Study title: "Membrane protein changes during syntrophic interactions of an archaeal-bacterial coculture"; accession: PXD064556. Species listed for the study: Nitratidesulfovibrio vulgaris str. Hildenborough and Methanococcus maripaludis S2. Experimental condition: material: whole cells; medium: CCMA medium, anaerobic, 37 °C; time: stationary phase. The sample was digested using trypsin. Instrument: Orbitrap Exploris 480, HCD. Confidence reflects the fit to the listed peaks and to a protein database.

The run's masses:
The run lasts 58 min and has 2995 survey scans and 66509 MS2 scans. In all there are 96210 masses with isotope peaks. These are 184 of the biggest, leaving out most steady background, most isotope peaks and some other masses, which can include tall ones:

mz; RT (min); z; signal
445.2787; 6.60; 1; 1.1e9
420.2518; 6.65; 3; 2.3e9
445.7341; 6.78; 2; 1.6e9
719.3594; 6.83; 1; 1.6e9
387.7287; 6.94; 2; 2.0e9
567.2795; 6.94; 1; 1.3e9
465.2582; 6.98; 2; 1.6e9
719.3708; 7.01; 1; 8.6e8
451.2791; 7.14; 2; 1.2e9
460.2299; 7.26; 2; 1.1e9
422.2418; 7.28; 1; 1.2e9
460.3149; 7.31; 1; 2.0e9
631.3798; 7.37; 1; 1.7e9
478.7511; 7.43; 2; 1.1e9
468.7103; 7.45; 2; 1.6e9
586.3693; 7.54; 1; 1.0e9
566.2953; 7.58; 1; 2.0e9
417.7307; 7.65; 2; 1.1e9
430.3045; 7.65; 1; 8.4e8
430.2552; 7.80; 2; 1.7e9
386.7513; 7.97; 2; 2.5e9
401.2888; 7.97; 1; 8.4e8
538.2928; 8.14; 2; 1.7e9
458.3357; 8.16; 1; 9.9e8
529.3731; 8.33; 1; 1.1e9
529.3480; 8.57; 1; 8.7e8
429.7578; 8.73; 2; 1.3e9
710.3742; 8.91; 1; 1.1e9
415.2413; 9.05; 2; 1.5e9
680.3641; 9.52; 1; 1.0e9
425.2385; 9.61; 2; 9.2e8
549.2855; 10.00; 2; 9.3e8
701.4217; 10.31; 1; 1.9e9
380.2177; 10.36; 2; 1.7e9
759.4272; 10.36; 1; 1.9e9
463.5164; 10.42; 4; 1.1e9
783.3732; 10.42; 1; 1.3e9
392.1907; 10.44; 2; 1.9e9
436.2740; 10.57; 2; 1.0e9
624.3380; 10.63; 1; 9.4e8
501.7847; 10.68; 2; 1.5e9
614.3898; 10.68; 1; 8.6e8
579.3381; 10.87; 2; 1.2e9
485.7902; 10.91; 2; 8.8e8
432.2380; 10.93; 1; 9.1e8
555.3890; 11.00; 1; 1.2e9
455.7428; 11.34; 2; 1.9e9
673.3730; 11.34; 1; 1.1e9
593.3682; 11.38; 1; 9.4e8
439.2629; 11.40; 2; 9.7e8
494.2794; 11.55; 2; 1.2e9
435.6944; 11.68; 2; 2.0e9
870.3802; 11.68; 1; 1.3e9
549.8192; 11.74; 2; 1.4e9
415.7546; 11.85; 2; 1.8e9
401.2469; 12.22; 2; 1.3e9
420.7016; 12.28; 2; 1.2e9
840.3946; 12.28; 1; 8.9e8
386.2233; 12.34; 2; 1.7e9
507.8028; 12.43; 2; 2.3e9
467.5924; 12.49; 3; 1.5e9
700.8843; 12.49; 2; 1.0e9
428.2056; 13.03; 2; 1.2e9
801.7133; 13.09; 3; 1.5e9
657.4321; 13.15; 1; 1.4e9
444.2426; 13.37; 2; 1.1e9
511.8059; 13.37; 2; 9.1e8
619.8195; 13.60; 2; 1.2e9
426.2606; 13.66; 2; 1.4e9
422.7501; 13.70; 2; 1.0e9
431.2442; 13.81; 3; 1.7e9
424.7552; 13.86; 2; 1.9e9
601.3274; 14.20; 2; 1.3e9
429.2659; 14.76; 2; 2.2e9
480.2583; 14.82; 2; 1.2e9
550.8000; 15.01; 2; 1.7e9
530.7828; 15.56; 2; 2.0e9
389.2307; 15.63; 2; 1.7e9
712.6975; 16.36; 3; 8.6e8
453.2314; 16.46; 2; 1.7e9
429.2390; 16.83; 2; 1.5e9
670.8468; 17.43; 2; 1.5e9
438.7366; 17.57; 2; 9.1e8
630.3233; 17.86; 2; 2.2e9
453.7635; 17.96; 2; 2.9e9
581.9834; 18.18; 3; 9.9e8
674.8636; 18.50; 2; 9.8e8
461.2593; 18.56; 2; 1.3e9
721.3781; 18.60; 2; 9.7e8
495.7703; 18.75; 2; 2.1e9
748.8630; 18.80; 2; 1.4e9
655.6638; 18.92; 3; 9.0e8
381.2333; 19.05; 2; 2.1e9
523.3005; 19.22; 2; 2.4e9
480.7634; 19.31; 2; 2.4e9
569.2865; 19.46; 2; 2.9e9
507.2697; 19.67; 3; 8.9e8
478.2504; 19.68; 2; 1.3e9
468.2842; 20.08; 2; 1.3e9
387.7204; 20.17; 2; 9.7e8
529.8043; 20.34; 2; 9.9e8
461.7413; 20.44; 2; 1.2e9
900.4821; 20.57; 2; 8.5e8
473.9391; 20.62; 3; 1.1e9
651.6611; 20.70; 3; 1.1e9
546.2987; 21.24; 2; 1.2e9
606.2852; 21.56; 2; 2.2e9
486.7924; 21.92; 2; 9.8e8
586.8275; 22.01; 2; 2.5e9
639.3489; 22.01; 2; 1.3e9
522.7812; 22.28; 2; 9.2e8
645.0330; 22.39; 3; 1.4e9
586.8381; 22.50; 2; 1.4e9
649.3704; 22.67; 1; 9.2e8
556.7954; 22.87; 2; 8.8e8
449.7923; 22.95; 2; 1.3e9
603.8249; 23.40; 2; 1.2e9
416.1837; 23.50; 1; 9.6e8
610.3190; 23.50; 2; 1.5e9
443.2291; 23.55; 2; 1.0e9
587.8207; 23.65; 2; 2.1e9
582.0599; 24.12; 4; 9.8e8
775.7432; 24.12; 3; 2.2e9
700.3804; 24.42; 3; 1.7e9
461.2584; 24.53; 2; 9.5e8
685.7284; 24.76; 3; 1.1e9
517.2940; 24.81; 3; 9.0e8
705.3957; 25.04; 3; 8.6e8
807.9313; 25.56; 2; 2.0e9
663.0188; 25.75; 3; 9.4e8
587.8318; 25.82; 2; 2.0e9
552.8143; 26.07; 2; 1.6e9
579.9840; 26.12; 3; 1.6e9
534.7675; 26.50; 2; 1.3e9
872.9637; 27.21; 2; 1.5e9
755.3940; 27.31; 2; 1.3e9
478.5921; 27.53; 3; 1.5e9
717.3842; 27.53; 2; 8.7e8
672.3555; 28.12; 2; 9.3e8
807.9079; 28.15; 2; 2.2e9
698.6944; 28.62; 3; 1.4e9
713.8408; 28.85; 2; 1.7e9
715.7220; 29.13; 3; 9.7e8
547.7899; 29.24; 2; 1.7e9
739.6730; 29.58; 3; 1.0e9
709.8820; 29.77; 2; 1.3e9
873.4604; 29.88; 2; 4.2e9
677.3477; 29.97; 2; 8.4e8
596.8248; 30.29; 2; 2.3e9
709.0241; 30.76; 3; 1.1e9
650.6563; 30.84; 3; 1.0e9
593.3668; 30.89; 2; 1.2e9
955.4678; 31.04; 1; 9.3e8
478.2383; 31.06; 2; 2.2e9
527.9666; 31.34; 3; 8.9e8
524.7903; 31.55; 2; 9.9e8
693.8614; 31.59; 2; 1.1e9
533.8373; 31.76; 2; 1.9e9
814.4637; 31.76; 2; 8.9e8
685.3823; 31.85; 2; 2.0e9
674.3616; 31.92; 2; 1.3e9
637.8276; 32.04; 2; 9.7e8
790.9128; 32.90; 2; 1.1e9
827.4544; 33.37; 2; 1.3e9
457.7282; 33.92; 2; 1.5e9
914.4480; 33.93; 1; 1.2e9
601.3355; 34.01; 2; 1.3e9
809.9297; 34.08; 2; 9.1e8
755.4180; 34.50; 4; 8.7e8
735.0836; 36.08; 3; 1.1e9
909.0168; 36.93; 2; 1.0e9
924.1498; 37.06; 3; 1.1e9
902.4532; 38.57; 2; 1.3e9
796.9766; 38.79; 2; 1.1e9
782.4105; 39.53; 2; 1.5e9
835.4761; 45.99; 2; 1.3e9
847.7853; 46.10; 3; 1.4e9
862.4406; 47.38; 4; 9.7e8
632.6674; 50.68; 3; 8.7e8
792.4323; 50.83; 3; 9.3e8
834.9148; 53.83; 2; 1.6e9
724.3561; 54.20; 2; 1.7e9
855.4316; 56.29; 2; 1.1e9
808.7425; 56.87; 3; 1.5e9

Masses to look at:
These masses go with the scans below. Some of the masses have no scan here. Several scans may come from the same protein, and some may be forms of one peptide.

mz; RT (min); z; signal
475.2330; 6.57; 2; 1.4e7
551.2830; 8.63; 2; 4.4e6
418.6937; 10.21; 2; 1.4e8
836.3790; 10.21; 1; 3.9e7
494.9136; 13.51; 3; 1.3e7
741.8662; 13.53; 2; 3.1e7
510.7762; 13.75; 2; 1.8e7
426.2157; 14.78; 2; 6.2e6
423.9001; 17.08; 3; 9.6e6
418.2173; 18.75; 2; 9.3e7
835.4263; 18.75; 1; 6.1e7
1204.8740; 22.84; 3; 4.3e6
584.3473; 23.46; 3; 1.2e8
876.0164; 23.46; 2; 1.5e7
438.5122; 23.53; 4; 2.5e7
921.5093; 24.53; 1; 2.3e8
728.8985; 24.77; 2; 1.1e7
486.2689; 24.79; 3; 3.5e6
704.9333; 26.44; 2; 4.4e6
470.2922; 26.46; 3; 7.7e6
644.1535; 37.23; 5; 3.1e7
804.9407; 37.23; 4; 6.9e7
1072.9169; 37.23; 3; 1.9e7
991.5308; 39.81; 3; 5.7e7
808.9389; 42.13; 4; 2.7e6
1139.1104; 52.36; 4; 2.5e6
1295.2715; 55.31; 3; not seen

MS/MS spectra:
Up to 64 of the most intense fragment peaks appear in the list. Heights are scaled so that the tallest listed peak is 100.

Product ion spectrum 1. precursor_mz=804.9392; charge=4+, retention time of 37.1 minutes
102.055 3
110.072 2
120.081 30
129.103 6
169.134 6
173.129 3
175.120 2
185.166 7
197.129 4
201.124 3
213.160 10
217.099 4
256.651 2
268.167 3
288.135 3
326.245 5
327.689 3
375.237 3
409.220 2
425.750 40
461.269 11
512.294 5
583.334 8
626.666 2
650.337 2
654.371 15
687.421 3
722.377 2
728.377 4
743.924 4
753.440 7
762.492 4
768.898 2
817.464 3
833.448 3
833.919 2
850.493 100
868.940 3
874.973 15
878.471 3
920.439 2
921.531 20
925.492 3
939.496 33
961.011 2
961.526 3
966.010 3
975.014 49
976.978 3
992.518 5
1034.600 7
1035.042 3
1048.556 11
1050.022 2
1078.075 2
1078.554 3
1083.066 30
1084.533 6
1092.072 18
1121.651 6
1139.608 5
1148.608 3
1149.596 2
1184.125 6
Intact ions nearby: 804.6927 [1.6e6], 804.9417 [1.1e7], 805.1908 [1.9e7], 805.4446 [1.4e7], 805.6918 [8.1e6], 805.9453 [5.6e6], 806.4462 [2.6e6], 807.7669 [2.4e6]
Suggested sequence: VLIVSHLGRPVEGEFDEAFSLAPVAAHLSR
Confidence: 99%
Protein: Phosphoglycerate kinase (pgk, P62412, Nitratidesulfovibrio vulgaris)
Assignments: 175.12 is y1, 375.24 is y3, 512.29 is y4, 256.65 is y4++, 583.33 is y5, 654.37 is y6, 327.69 is y6++, 753.44 is y7, 850.49 is y8, 425.75 is y8++, 921.53 is y9, 461.27 is y9++, 1121.65 is y11, 213.16 is b2, 326.25 is b3, 762.49 is b7, 743.92 is b14++, 817.46 is b15++, 874.97 is b16++, 939.50 is b17++, 626.67 is b17+++, 975.01 is b18++, 1048.56 is b19++, 1092.07 is b20++, 728.38 is b20+++, 1148.61 is b21++, 1184.13 is b22++, 966.01 is b18-H2O++, 1083.07 is b20-H2O++, 1139.61 is b21-H2O++, 185.17 is a2, 169.13 is internal PV-CO, 173.13 is internal SL-CO, 197.13 is internal PV, 201.12 is internal SL, 268.17 is internal APV, 409.22 is internal AHLS, 102.06 is imm. E, 110.07 is imm. H, 120.08 is imm. F

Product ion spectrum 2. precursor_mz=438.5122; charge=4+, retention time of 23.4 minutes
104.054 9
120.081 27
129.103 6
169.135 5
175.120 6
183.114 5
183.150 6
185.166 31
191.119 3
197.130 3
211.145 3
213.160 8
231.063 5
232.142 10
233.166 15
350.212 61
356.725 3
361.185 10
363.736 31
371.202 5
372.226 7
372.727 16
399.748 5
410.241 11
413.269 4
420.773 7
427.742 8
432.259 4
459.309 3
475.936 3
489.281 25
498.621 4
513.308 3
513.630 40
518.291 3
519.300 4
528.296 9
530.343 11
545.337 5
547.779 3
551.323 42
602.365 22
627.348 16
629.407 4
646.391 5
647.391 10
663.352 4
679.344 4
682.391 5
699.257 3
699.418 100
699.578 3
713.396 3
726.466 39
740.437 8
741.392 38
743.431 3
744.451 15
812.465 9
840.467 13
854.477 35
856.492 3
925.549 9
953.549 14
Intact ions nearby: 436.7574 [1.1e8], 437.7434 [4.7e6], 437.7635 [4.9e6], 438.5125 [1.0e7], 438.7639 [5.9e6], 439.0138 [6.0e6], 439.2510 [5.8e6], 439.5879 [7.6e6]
Suggested sequence: VLLREDLNVPLKEGR
Confidence: 98%
Protein: Phosphoglycerate kinase (pgk, P62412, Nitratidesulfovibrio vulgaris)
Assignments: 175.12 is y1, 232.14 is y2, 361.19 is y3, 489.28 is y4, 602.37 is y5, 699.42 is y6, 350.21 is y6++, 399.75 is y7++, 513.31 is y9++, 713.40 is y12++, 475.94 is y12+++, 513.63 is y13+++, 551.32 is y14+++, 213.16 is b2, 953.55 is b8, 682.39 is y6-NH3, 233.17 is b4-NH3++, 518.29 is b9-NH3++, 185.17 is a2, 925.55 is a8, 169.14 is internal VP-CO, 183.15 is internal PL-CO, 197.13 is internal VP, 211.15 is internal PL

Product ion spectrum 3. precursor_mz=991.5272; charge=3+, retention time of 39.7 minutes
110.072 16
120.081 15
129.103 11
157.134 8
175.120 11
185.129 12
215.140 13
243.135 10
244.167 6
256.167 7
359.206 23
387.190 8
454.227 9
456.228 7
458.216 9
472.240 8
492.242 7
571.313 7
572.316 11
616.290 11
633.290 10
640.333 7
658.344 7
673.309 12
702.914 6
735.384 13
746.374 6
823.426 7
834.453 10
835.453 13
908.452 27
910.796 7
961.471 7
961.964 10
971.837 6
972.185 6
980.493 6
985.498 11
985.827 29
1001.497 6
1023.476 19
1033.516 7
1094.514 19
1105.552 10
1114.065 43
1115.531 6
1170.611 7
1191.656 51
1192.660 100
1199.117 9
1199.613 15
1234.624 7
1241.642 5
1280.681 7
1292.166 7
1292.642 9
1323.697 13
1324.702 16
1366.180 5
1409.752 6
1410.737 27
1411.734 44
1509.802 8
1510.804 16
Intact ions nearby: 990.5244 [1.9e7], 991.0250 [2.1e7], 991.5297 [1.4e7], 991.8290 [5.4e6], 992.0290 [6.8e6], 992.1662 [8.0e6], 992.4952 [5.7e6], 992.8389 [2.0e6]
Suggested sequence: not identified
Some peaks fit a peptide that may have been co-isolated: AIASEVSMPFIVYNVPSR, charge 2, m/z 990.53; its peaks: 175.12 is y1, 185.13 is b2, 256.17 is b3, 359.21 is y3, 472.24 is b5, 572.32 is y5, 658.34 is b7, 735.38 is y6, 1191.66 is y10

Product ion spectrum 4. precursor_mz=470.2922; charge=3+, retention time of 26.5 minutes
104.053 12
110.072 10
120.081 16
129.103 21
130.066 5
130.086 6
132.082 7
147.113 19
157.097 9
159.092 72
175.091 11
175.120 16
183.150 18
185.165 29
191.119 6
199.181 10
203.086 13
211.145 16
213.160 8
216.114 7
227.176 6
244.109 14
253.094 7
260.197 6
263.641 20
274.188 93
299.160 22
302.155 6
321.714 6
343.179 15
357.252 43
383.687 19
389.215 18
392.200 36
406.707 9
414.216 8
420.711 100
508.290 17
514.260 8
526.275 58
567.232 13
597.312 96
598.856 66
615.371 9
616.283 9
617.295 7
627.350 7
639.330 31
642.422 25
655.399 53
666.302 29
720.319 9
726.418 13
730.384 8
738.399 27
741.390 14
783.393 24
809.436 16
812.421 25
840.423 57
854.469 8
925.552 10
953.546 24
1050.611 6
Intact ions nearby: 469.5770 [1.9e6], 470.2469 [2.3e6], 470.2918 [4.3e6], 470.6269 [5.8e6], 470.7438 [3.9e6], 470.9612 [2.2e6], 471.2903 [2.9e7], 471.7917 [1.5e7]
Compared with scan 2, the neutral mass is about 342.16 Da lighter. Recurring here: that scan's b2 and b8. Moved by the same mass: scan 2's y4 to 147.11 (y1 here), y5 to 260.20 (y2 here), y6 to 357.25 (y3 here).
Suggested sequence: VLLREDLNVPLK
Confidence: 99%
Protein: Phosphoglycerate kinase (pgk, P62412, Nitratidesulfovibrio vulgaris)
Assignments: 147.11 is y1, 260.20 is y2, 357.25 is y3, 598.86 is y10++, 655.40 is y11++, 213.16 is b2, 726.42 is b6, 953.55 is b8, 129.10 is y1-H2O, 130.09 is y1-NH3, 185.17 is a2, 925.55 is a8

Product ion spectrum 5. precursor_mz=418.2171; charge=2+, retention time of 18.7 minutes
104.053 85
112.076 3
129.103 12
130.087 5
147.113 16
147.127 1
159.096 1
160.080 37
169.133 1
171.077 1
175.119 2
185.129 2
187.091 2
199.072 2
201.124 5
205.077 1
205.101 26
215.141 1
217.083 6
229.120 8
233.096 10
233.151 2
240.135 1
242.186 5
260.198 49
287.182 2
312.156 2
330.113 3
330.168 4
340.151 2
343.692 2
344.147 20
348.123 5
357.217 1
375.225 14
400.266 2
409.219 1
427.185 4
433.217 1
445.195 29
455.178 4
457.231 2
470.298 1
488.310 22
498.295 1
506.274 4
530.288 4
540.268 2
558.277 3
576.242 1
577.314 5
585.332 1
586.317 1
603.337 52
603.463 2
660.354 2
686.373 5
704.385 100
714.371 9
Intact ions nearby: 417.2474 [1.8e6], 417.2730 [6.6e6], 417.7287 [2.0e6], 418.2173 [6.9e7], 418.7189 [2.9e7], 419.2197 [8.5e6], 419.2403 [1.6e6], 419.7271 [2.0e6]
Suggested sequence: MTDLDLK
Confidence: 99%
Protein: Phosphoglycerate kinase (pgk, P62412, Nitratidesulfovibrio vulgaris)
Assignments: 147.11 is y1, 260.20 is y2, 375.23 is y3, 488.31 is y4, 603.34 is y5, 704.39 is y6, 233.10 is b2, 348.12 is b3, 129.10 is y1-H2O, 130.09 is y1-NH3, 242.19 is y2-H2O, 357.22 is y3-H2O, 470.30 is y4-H2O, 585.33 is y5-H2O, 686.37 is y6-H2O, 343.69 is y6-H2O++, 330.11 is b3-H2O, 205.10 is a2, 199.07 is internal TD-H2O, 201.12 is internal DL-CO, 217.08 is internal TD, 229.12 is internal DL, 312.16 is internal TDL-H2O, 330.17 is internal TDL, 344.15 is internal DLD, 445.20 is internal TDLD, 457.23 is internal DLDL, 104.05 is imm. M

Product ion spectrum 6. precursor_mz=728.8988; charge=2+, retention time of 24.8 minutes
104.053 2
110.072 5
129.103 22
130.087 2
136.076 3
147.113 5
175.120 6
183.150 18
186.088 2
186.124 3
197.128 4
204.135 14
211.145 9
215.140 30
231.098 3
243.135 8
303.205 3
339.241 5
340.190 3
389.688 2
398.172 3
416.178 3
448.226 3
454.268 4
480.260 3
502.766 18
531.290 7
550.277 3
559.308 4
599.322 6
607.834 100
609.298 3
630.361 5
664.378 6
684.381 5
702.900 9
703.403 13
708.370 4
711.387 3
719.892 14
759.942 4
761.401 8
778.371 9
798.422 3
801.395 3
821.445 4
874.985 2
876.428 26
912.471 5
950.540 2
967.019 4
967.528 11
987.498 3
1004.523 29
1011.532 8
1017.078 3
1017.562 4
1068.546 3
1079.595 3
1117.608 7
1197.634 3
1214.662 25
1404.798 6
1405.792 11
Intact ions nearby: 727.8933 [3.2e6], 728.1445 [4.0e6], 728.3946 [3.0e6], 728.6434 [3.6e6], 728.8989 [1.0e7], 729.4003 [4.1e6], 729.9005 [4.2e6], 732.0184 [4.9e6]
Suggested sequence: EIPIKDMVNNVGK
Confidence: 99%
Protein: Homoserine kinase (thrB, Q6M0H5, Methanococcus maripaludis)
Assignments: 147.11 is y1, 204.14 is y2, 303.21 is y3, 531.29 is y5, 630.36 is y6, 761.40 is y7, 876.43 is y8, 1004.52 is y9, 502.77 is y9++, 1117.61 is y10, 559.31 is y10++, 1214.66 is y11, 607.83 is y11++, 664.38 is y12++, 243.14 is b2, 340.19 is b3, 129.10 is y1-H2O, 130.09 is y1-NH3, 186.12 is y2-H2O, 987.50 is y9-NH3, 1197.63 is y11-NH3, 599.32 is y11-NH3++, 215.14 is a2, 719.89 is precursor-H2O++, 183.15 is internal IP-CO, 211.15 is internal IP, 339.24 is internal PIK, 454.27 is internal PIKD, 684.38 is internal PIKDMV, 104.05 is imm. M

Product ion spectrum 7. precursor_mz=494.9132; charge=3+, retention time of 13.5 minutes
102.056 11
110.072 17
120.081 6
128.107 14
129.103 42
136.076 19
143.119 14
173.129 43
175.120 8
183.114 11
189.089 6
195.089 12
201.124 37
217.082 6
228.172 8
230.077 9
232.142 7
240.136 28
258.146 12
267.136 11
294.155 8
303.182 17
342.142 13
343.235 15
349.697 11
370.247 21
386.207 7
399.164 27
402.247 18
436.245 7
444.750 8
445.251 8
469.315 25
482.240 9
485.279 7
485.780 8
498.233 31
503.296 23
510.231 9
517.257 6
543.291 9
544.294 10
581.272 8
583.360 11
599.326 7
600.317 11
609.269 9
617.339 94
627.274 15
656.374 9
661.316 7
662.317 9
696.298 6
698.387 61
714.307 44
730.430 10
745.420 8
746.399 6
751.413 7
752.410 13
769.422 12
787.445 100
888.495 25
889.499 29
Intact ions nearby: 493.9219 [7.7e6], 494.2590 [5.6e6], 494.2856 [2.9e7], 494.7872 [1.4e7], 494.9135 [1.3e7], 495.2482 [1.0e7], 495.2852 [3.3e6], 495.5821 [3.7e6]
Suggested sequence: KAGLVNDASEVGHAD
Confidence: 99%
Protein: Iron-sulfur cluster-binding protein (DVU_0686, Q72E92, Nitratidesulfovibrio vulgaris)
Assignments: 342.14 is y3, 399.16 is y4, 498.23 is y5, 627.27 is y6, 714.31 is y7, 370.25 is b4, 469.32 is b5, 583.36 is b6, 698.39 is b7, 349.70 is b7++, 769.42 is b8, 609.27 is y6-H2O, 696.30 is y7-H2O, 183.11 is b2-NH3, 240.14 is b3-NH3, 751.41 is b8-H2O, 294.16 is internal VGH, 102.06 is imm. E, 110.07 is imm. H
Probably mixed in: VTGINTVAGR, charge 2, m/z 494.28; its peaks: 175.12 is y1, 201.12 is b2, 232.14 is y2, 258.15 is b3, 402.25 is y4, 503.30 is y5, 617.34 is y6, 787.45 is y8, 888.50 is y9

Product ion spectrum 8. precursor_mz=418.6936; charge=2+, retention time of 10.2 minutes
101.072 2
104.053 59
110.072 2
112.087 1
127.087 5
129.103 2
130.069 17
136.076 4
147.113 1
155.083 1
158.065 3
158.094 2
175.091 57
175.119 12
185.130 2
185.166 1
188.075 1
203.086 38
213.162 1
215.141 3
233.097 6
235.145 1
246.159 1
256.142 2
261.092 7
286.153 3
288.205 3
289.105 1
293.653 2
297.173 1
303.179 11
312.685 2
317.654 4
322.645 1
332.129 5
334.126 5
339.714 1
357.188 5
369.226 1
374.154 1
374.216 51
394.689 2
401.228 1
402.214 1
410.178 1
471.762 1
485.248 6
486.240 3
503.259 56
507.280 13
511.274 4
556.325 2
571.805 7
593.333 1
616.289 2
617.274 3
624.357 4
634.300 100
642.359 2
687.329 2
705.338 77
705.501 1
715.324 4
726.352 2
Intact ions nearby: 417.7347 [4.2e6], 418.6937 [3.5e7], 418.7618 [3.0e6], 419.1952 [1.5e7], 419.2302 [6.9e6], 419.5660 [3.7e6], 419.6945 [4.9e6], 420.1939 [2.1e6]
Suggested sequence: MAMEAGAR
Confidence: 99%
Protein: Phosphoglycerate kinase (pgk, P62412, Nitratidesulfovibrio vulgaris)
Assignments: 175.12 is y1, 246.16 is y2, 303.18 is y3, 374.22 is y4, 503.26 is y5, 634.30 is y6, 317.65 is y6++, 705.34 is y7, 203.09 is b2, 334.13 is b3, 158.09 is y1-NH3, 286.15 is y3-NH3, 357.19 is y4-NH3, 485.25 is y5-H2O, 616.29 is y6-H2O, 617.27 is y6-NH3, 687.33 is y7-H2O, 175.09 is a2, 410.18 is precursor-NH3++, 233.10 is internal ME-CO, 261.09 is internal ME, 332.13 is internal AME, 104.05 is imm. M, 112.09 is imm. R-NH3

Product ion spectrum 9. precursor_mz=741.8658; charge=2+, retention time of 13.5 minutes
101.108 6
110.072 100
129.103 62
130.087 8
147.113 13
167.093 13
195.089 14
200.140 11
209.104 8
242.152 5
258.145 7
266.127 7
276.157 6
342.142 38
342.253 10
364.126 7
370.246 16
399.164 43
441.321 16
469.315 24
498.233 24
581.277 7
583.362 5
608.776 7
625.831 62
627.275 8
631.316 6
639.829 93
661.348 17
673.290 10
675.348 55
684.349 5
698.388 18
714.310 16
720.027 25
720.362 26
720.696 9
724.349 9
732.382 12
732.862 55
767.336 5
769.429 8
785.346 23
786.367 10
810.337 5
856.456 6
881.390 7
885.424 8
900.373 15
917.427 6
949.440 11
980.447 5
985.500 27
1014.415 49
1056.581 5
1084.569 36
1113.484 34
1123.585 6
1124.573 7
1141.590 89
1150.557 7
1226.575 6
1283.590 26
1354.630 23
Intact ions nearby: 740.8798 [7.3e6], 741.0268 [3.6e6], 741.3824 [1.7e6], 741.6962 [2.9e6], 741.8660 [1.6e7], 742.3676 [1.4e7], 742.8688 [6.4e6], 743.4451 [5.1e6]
The same neutral mass as scan 7, at another charge and at about the same time. Recurring here: that scan's b6, b7, b8, y3, y4, y5, y6 and y7.
Suggested sequence: KAGLVNDASEVGHAD
Confidence: 99%
Protein: Iron-sulfur cluster-binding protein (DVU_0686, Q72E92, Nitratidesulfovibrio vulgaris)
Assignments: 342.14 is y3, 399.16 is y4, 498.23 is y5, 627.28 is y6, 714.31 is y7, 785.35 is y8, 900.37 is y9, 1014.42 is y10, 1113.48 is y11, 1226.58 is y12, 1283.59 is y13, 1354.63 is y14, 200.14 is b2, 370.25 is b4, 469.32 is b5, 583.36 is b6, 698.39 is b7, 769.43 is b8, 856.46 is b9, 985.50 is b10, 1084.57 is b11, 1141.59 is b12, 639.83 is b13++, 675.35 is b14++, 767.34 is y8-H2O, 1123.59 is b12-H2O, 1124.57 is b12-NH3, 631.32 is b13-NH3++, 101.11 is a1, 342.25 is a4, 441.32 is a5, 732.86 is precursor-H2O++, 167.09 is internal GH-CO, 195.09 is internal GH, 209.10 is internal HA, 242.15 is internal AGL, 266.13 is internal GHA, 110.07 is imm. H

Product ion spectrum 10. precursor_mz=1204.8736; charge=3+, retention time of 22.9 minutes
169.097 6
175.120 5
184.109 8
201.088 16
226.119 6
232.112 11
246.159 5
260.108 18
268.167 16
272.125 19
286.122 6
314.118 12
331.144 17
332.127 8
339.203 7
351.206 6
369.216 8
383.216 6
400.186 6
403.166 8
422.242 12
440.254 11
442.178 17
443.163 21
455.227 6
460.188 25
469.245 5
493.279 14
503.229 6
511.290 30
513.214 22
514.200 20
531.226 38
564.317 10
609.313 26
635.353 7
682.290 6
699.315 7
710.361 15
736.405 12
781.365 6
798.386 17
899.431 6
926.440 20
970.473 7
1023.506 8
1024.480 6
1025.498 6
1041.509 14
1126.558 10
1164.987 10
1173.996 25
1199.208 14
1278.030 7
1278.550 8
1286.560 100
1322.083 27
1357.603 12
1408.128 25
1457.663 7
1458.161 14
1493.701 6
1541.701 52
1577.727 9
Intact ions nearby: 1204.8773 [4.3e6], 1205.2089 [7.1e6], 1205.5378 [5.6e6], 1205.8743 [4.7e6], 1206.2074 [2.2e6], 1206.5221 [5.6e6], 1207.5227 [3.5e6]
Suggested sequence: no confident match

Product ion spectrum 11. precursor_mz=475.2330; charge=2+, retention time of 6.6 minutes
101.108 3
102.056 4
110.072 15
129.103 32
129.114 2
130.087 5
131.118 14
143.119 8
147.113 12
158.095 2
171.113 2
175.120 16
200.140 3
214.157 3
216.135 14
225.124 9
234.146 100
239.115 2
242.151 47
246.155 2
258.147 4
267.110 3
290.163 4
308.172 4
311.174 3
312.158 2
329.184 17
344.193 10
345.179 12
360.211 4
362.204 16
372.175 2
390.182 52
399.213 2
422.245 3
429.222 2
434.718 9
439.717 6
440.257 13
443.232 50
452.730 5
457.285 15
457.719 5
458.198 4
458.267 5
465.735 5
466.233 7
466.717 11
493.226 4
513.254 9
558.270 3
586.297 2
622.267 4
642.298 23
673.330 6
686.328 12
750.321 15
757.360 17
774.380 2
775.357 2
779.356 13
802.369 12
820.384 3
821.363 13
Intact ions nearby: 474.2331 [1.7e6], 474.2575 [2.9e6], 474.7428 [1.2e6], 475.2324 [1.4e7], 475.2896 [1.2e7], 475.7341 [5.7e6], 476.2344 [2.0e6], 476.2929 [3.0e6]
Suggested sequence: unidentified

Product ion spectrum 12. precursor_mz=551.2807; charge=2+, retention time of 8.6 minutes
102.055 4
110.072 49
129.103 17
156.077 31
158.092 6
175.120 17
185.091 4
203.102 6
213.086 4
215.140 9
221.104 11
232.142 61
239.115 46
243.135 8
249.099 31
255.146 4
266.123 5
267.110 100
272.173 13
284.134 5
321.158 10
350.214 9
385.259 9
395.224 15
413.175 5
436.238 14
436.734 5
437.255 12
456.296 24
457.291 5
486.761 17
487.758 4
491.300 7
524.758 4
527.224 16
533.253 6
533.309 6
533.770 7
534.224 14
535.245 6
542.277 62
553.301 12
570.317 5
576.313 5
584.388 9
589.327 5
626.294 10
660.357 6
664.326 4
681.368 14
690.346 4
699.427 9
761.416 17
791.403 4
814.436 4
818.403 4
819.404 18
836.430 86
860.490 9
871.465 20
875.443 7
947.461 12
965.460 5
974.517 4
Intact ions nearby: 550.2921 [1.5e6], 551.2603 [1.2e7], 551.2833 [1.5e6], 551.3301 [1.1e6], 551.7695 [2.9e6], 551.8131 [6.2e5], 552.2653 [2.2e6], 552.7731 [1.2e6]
Suggested sequence: ETGDDKALPR
Confidence: 99%
Protein: Iron-sulfur cluster-binding protein (DVU_0686, Q72E92, Nitratidesulfovibrio vulgaris)
Assignments: 175.12 is y1, 272.17 is y2, 385.26 is y3, 456.30 is y4, 584.39 is y5, 699.43 is y6, 350.21 is y6++, 814.44 is y7, 871.47 is y8, 436.24 is y8++, 486.76 is y9++, 158.09 is y1-NH3, 255.15 is y2-NH3, 213.09 is b2-H2O, 102.06 is a1, 203.10 is a2, 542.28 is precursor-H2O++

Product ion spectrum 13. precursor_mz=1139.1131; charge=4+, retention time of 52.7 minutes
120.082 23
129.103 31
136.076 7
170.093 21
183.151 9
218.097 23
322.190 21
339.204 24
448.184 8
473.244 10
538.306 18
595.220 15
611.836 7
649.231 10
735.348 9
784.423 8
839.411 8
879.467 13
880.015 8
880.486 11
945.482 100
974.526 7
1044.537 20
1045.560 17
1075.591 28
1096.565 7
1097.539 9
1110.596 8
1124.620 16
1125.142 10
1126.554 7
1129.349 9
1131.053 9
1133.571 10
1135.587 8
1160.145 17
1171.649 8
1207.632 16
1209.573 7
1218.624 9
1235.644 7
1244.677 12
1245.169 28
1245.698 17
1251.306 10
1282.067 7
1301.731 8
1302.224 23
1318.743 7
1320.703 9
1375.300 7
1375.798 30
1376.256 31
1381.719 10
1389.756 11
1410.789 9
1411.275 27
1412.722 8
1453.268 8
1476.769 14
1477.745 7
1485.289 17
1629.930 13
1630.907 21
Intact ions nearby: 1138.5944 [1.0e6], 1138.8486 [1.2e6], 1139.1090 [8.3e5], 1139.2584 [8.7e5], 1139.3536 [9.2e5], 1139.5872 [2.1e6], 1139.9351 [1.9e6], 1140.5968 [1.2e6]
Suggested sequence: no confident match

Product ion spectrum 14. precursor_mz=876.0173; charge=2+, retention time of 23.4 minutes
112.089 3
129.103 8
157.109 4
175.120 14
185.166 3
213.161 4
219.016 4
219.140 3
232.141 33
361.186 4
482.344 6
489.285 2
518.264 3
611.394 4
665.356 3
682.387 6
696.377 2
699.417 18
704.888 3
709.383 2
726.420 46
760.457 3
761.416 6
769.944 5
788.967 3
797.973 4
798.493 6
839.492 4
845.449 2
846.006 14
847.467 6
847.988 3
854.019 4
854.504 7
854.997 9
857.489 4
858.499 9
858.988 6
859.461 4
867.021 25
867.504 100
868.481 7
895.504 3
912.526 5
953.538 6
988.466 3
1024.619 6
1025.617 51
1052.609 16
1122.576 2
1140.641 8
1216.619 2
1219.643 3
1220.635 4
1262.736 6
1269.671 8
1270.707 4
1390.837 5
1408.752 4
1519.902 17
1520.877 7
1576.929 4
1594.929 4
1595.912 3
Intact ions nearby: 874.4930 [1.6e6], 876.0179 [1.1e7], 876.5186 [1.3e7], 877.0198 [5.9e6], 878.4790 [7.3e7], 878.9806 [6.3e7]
The same neutral mass as scan 2, in a different charge state and at about the same time. The peaks in common include that scan's b2, b8, y1, y2, y3, y4 and y6.
Suggested sequence: VLLREDLNVPLKEGR
Confidence: 99%
Protein: Phosphoglycerate kinase (pgk, P62412, Nitratidesulfovibrio vulgaris)
Assignments: 175.12 is y1, 232.14 is y2, 361.19 is y3, 489.29 is y4, 699.42 is y6, 798.49 is y7, 912.53 is y8, 1025.62 is y9, 1140.64 is y10, 1269.67 is y11, 769.94 is y13++, 213.16 is b2, 482.34 is b4, 611.39 is b5, 726.42 is b6, 839.49 is b7, 953.54 is b8, 1052.61 is b9, 1262.74 is b11, 1390.84 is b12, 1519.90 is b13, 760.46 is b13++, 1576.93 is b14, 788.97 is b14++, 157.11 is y1-H2O, 682.39 is y6-NH3, 895.50 is y8-NH3, 1408.75 is y12-NH3, 704.89 is y12-NH3++, 1520.88 is y13-H2O, 761.42 is y13-NH3++, 709.38 is b6-NH3, 185.17 is a2, 1024.62 is a9, 867.02 is precursor-H2O++, 867.50 is precursor-NH3++, 112.09 is imm. R-NH3

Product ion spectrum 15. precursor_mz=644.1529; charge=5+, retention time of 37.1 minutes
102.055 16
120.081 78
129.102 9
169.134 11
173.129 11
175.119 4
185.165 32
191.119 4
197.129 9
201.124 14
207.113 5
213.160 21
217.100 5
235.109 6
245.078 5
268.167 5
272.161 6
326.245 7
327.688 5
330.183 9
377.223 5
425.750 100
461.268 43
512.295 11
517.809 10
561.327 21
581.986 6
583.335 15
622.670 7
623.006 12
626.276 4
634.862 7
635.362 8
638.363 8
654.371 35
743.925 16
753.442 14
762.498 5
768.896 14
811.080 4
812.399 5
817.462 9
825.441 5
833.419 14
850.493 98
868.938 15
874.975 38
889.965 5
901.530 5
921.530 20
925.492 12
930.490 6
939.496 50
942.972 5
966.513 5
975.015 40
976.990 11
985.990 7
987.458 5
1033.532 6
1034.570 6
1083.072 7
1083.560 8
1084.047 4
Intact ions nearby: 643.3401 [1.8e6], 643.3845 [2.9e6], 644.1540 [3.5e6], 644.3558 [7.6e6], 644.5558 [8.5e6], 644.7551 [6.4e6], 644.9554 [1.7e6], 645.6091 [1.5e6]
Same neutral mass as scan 1, in a different charge state and at about the same time. Recurring here: scan 1's y5, y6, y6++, y7, y8, y8++, y9 and y9++.
Suggested sequence: VLIVSHLGRPVEGEFDEAFSLAPVAAHLSR
Confidence: 99%
Protein: Phosphoglycerate kinase (pgk, P62412, Nitratidesulfovibrio vulgaris)
Assignments: 175.12 is y1, 512.30 is y4, 583.34 is y5, 654.37 is y6, 327.69 is y6++, 753.44 is y7, 377.22 is y7++, 850.49 is y8, 425.75 is y8++, 921.53 is y9, 461.27 is y9++, 517.81 is y10++, 561.33 is y11++, 634.86 is y12++, 213.16 is b2, 326.25 is b3, 743.93 is b14++, 817.46 is b15++, 874.98 is b16++, 939.50 is b17++, 975.02 is b18++, 930.49 is b17-H2O++, 1083.56 is b20-NH3++, 185.17 is a2, 169.13 is internal PV-CO, 173.13 is internal SL-CO, 197.13 is internal PV, 201.12 is internal SL, 207.11 is internal FS-CO, 217.10 is internal FS-H2O, 235.11 is internal FS, 245.08 is internal DE, 268.17 is internal APV, 272.16 is internal SLA, 102.06 is imm. E, 120.08 is imm. F, 635.36 is y12++ isotope

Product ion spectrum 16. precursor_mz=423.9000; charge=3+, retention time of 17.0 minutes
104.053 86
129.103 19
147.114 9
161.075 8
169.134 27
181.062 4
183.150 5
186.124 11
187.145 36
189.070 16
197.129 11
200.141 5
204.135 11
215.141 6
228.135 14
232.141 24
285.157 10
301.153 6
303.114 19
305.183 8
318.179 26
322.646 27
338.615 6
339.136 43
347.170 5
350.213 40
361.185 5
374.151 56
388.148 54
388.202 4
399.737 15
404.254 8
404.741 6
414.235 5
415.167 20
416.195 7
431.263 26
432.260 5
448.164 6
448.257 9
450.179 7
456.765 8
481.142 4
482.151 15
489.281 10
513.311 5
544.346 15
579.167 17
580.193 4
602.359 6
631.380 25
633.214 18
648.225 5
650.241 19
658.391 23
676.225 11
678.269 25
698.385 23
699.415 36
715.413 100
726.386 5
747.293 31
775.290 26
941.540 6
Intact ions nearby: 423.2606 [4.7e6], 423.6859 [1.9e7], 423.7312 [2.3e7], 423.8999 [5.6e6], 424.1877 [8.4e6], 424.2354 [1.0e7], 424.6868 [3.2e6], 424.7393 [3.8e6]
Compared with scan 2, the neutral mass is about 481.34 Da lighter. The peaks in common include that scan's y2, y3, y4, y5, y6, y6++ and y9++.
Suggested sequence: EDLNVPLKEGR
Confidence: 90%
Protein: Phosphoglycerate kinase (pgk, P62412, Nitratidesulfovibrio vulgaris)
Assignments: 232.14 is y2, 361.19 is y3, 489.28 is y4, 602.36 is y5, 699.42 is y6, 350.21 is y6++, 456.77 is y8++, 513.31 is y9++, 448.26 is y8-NH3++

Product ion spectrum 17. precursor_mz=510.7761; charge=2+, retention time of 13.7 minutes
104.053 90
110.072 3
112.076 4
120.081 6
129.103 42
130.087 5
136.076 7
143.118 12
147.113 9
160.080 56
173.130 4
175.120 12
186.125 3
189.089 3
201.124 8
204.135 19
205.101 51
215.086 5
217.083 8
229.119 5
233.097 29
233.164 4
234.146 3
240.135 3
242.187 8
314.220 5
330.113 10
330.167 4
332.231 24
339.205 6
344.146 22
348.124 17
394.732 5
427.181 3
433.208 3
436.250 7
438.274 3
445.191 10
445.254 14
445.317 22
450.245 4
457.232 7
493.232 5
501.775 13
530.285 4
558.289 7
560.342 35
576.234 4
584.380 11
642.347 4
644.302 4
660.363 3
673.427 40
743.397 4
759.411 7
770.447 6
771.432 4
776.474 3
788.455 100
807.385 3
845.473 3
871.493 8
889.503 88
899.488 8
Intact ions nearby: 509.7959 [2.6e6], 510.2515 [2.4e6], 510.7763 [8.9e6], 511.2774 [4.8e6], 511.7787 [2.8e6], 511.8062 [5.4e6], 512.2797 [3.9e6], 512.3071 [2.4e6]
Compared with scan 5, the neutral mass is about 185.12 Da heavier. Recurring here: that scan's b2, b3 and y1. Shifted by that mass: scan 5's y2 to 445.32 (y4 here), y3 to 560.34 (y5 here), y4 to 673.43 (y6 here), y5 to 788.46 (y7 here), y6 to 889.50 (y8 here).
Suggested sequence: MTDLDLKGK
Confidence: 99%
Protein: Phosphoglycerate kinase (pgk, P62412, Nitratidesulfovibrio vulgaris)
Assignments: 147.11 is y1, 204.14 is y2, 332.23 is y3, 445.32 is y4, 560.34 is y5, 673.43 is y6, 788.46 is y7, 394.73 is y7++, 889.50 is y8, 445.25 is y8++, 233.10 is b2, 348.12 is b3, 576.23 is b5, 129.10 is y1-H2O, 130.09 is y1-NH3, 186.13 is y2-H2O, 314.22 is y3-H2O, 770.45 is y7-H2O, 771.43 is y7-NH3, 871.49 is y8-H2O, 436.25 is y8-H2O++, 215.09 is b2-H2O, 330.11 is b3-H2O, 205.10 is a2, 501.78 is precursor-H2O++, 189.09 is internal TD-CO, 201.12 is internal DL-CO, 217.08 is internal TD, 229.12 is internal DL, 242.19 is internal LK, 330.17 is internal TDL, 344.15 is internal DLD, 445.19 is internal TDLD, 457.23 is internal DLDL, 104.05 is imm. M

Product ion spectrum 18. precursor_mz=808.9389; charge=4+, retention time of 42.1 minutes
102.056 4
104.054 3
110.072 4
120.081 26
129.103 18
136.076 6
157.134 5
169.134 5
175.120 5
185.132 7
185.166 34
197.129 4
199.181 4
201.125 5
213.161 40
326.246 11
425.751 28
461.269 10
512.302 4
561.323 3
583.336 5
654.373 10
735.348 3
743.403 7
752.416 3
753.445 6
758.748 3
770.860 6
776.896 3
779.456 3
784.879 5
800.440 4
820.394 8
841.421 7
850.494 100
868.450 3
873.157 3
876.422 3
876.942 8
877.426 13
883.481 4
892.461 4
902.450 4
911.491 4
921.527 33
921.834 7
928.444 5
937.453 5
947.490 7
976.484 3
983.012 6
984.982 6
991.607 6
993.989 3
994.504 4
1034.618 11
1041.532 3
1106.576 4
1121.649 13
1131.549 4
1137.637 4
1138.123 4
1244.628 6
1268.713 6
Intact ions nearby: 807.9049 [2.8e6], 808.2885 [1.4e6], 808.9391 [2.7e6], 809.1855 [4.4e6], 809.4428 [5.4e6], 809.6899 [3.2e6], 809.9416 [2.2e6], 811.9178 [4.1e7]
Suggested sequence: VLIVSH[Oxidation]LGRPVEGEFDEAFSLAPVAAHLSR
Confidence: 35%
Protein: Phosphoglycerate kinase (pgk, P62412, Nitratidesulfovibrio vulgaris), if the peptide is right
Assignments: 175.12 is y1, 512.30 is y4, 583.34 is y5, 654.37 is y6, 753.45 is y7, 850.49 is y8, 425.75 is y8++, 921.53 is y9, 461.27 is y9++, 1034.62 is y10, 1121.65 is y11, 561.32 is y11++, 1268.71 is y12, 213.16 is b2, 326.25 is b3, 991.61 is b9, 947.49 is b17++, 983.01 is b18++, 743.40 is b14-NH3++, 185.17 is a2, 169.13 is internal PV-CO, 197.13 is internal PV, 201.13 is internal SL, 102.06 is imm. E, 110.07 is imm. H, 120.08 is imm. F

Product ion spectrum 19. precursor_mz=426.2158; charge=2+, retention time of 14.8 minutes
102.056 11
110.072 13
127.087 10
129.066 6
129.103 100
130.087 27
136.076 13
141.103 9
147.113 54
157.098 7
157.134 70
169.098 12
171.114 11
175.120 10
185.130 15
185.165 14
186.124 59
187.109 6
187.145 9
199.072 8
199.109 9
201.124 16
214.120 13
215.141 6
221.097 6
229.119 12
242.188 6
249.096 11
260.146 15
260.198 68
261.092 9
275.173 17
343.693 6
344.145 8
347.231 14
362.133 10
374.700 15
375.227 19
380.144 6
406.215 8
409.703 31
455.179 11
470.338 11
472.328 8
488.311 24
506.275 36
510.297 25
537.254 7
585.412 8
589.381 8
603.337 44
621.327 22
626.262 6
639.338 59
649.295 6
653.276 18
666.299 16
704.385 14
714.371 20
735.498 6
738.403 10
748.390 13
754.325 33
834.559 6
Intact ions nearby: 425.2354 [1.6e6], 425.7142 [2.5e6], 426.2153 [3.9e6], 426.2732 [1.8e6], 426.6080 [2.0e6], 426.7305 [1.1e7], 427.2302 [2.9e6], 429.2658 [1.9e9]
Compared with scan 5, the neutral mass is about 16.00 Da heavier. Recurring here: scan 5's y1, y2, y3, y4, y5 and y6.
Suggested sequence: M[Oxidation]TDLDLK
Confidence: 99%
Protein: Phosphoglycerate kinase (pgk, P62412, Nitratidesulfovibrio vulgaris)
Assignments: 147.11 is y1, 260.20 is y2, 375.23 is y3, 488.31 is y4, 603.34 is y5, 704.39 is y6, 129.10 is y1-H2O, 130.09 is y1-NH3, 242.19 is y2-H2O, 343.69 is y6-H2O++, 221.10 is a2, 344.15 is internal DLD

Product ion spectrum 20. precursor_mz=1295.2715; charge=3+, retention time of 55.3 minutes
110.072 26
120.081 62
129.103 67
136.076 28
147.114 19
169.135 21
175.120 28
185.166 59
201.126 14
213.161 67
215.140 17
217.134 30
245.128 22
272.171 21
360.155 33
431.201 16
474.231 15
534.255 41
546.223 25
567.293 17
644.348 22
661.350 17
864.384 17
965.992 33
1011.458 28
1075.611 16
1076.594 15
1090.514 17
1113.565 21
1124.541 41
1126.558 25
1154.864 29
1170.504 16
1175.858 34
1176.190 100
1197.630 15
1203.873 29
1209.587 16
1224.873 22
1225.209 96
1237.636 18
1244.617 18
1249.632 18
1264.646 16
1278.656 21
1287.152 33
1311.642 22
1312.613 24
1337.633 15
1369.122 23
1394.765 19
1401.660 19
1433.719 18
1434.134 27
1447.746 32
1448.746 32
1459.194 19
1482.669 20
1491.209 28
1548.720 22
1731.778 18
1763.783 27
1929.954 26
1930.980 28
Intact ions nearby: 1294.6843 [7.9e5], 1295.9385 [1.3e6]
Suggested sequence: no confident match

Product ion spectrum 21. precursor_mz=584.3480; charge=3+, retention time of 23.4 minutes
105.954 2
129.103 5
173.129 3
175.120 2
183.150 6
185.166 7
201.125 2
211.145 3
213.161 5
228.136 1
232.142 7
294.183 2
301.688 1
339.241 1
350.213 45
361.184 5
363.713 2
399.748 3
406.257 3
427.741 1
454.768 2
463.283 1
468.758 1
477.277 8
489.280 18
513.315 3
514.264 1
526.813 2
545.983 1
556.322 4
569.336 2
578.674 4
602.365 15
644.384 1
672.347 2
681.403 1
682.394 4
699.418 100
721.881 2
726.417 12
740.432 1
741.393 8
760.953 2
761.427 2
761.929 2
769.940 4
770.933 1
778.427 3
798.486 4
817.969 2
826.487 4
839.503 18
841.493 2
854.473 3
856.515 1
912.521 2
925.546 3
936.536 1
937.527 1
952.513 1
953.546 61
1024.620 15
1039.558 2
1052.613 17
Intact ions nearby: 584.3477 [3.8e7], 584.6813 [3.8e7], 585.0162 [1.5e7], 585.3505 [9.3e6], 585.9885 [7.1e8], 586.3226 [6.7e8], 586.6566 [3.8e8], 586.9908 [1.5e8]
The same neutral mass as scan 14, at another charge and at about the same time. Recurring here: scan 14's b9, y1, y2, y3, y4, y6, y7 and y13++.
Suggested sequence: VLLREDLNVPLKEGR
Confidence: 99%
Protein: Phosphoglycerate kinase (pgk, P62412, Nitratidesulfovibrio vulgaris)
Assignments: 175.12 is y1, 232.14 is y2, 361.18 is y3, 489.28 is y4, 602.37 is y5, 301.69 is y5++, 699.42 is y6, 350.21 is y6++, 798.49 is y7, 399.75 is y7++, 513.32 is y9++, 769.94 is y13++, 826.49 is y14++, 213.16 is b2, 726.42 is b6, 363.71 is b6++, 839.50 is b7, 953.55 is b8, 477.28 is b8++, 1052.61 is b9, 526.81 is b9++, 681.40 is y6-H2O, 682.39 is y6-NH3, 761.43 is y13-NH3++, 817.97 is y14-NH3++, 185.17 is a2, 925.55 is a8, 1024.62 is a9, 578.67 is precursor-NH3+++, 183.15 is internal PL-CO, 211.15 is internal PL, 228.14 is internal LN, 339.24 is internal PLK, 514.26 is internal LRED, 761.93 is y13-NH3++ isotope

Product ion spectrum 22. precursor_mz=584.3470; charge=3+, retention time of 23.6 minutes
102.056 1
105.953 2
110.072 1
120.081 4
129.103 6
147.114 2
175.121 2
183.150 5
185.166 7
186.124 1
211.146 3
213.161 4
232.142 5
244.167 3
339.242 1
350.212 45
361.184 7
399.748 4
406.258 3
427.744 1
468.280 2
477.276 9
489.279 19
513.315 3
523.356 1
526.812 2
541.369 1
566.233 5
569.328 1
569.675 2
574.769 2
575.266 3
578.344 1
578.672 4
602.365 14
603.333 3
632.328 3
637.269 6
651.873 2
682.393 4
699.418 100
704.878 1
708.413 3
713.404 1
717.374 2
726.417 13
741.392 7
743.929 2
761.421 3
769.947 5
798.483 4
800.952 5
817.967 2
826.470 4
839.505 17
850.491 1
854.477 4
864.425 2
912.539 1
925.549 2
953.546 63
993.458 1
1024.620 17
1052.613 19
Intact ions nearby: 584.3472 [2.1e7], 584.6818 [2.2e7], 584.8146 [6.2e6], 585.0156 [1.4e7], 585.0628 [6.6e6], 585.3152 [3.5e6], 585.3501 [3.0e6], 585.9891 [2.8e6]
Same neutral mass as scan 2, in a different charge state and at about the same time. The peaks in common include that scan's y3, y4, y5, y6, y6++, y7++, y9++ and y12++.
Suggested sequence: VLLREDLNVPLKEGR
Confidence: 99%
Protein: Phosphoglycerate kinase (pgk, P62412, Nitratidesulfovibrio vulgaris)
Assignments: 175.12 is y1, 232.14 is y2, 361.18 is y3, 489.28 is y4, 602.37 is y5, 699.42 is y6, 350.21 is y6++, 798.48 is y7, 399.75 is y7++, 912.54 is y8, 513.32 is y9++, 713.40 is y12++, 769.95 is y13++, 213.16 is b2, 726.42 is b6, 839.51 is b7, 953.55 is b8, 477.28 is b8++, 1052.61 is b9, 526.81 is b9++, 682.39 is y6-NH3, 704.88 is y12-NH3++, 761.42 is y13-NH3++, 817.97 is y14-NH3++, 708.41 is b6-H2O, 185.17 is a2, 925.55 is a8, 1024.62 is a9, 578.34 is precursor-H2O+++, 578.67 is precursor-NH3+++, 183.15 is internal PL-CO, 211.15 is internal PL, 339.24 is internal PLK, 102.06 is imm. E

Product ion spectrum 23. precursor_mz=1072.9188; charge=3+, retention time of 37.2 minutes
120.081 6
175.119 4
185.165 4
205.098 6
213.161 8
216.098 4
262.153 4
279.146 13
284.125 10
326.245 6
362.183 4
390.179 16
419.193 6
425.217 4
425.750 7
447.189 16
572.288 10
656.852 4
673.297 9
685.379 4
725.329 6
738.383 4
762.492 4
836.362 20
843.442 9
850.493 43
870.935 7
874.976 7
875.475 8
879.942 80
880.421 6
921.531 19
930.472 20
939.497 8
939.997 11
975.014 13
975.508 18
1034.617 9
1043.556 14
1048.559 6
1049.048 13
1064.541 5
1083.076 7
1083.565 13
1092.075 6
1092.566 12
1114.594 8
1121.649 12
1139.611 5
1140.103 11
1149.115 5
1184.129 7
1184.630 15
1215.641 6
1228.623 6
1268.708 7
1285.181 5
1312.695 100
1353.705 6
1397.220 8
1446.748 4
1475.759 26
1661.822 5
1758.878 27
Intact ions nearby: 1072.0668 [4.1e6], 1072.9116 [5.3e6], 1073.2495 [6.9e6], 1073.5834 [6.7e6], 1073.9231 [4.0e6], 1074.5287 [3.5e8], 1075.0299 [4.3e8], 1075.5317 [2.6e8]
Same neutral mass as scan 15, at another charge and at about the same time. Shared peaks include scan 15's b3, b16++, b17++, b18++, y1, y8, y8++ and y9.
Suggested sequence: VLIVSHLGRPVEGEFDEAFSLAPVAAHLSR
Confidence: 90%
Protein: Phosphoglycerate kinase (pgk, P62412, Nitratidesulfovibrio vulgaris)
Assignments: 175.12 is y1, 262.15 is y2, 850.49 is y8, 425.75 is y8++, 921.53 is y9, 1034.62 is y10, 1121.65 is y11, 1268.71 is y12, 930.47 is y17++, 213.16 is b2, 326.25 is b3, 762.49 is b7, 874.98 is b16++, 939.50 is b17++, 975.01 is b18++, 1048.56 is b19++, 1092.08 is b20++, 1184.13 is b22++, 1139.61 is b21-H2O++, 1140.10 is b21-NH3++, 185.17 is a2, 120.08 is imm. F, 875.48 is b16++ isotope, 940.00 is b17++ isotope, 975.51 is b18++ isotope, 1184.63 is b22++ isotope

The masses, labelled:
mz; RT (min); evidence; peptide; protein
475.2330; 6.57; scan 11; unlabelled; -
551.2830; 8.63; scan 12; ETGDDKALPR; Iron-sulfur cluster-binding protein (Q72E92)
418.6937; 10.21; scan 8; MAMEAGAR; pgk
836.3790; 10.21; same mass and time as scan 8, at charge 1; MAMEAGAR; pgk
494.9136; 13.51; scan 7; KAGLVNDASEVGHAD; Iron-sulfur cluster-binding protein (Q72E92)
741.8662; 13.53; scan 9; KAGLVNDASEVGHAD; Iron-sulfur cluster-binding protein (Q72E92)
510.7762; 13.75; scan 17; MTDLDLKGK; pgk
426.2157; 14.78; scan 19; M[Oxidation]TDLDLK; pgk
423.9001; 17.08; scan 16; EDLNVPLKEGR; pgk
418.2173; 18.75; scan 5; MTDLDLK; pgk
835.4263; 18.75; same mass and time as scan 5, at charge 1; MTDLDLK; pgk
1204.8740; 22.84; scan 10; unlabelled; -
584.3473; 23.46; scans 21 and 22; VLLREDLNVPLKEGR; pgk
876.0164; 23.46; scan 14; VLLREDLNVPLKEGR; pgk
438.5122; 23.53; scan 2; VLLREDLNVPLKEGR; pgk
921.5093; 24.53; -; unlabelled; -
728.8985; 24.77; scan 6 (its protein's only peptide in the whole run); EIPIKDMVNNVGK; thrB (rests on one peptide)
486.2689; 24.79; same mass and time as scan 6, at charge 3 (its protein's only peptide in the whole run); EIPIKDMVNNVGK; thrB (rests on one peptide)
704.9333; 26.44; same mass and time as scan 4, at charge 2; VLLREDLNVPLK; pgk
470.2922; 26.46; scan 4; VLLREDLNVPLK; pgk
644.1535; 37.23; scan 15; VLIVSHLGRPVEGEFDEAFSLAPVAAHLSR; pgk
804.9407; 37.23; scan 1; VLIVSHLGRPVEGEFDEAFSLAPVAAHLSR; pgk
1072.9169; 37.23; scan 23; VLIVSHLGRPVEGEFDEAFSLAPVAAHLSR; pgk
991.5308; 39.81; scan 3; unlabelled; -
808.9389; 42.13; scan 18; VLIVSH[Oxidation]LGRPVEGEFDEAFSLAPVAAHLSR (only a guess); pgk, if the peptide is right
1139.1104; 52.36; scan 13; unlabelled; -
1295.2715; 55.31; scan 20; unlabelled; -

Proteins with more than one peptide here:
- Scans 1, 2, 4, 5, 8, 14, 15, 16, 17, 19, 21, 22 and 23: 7 peptides of Phosphoglycerate kinase (pgk, P62412, Nitratidesulfovibrio vulgaris). These scans cover residues 6-14, 16-30 and 46-83 of its 393 residues. Scan 18 may belong here too.
- Scans 7, 9 and 12: 2 peptides of Iron-sulfur cluster-binding protein (DVU_0686, Q72E92, Nitratidesulfovibrio vulgaris). These scans cover residues 138-162 of its 162 residues.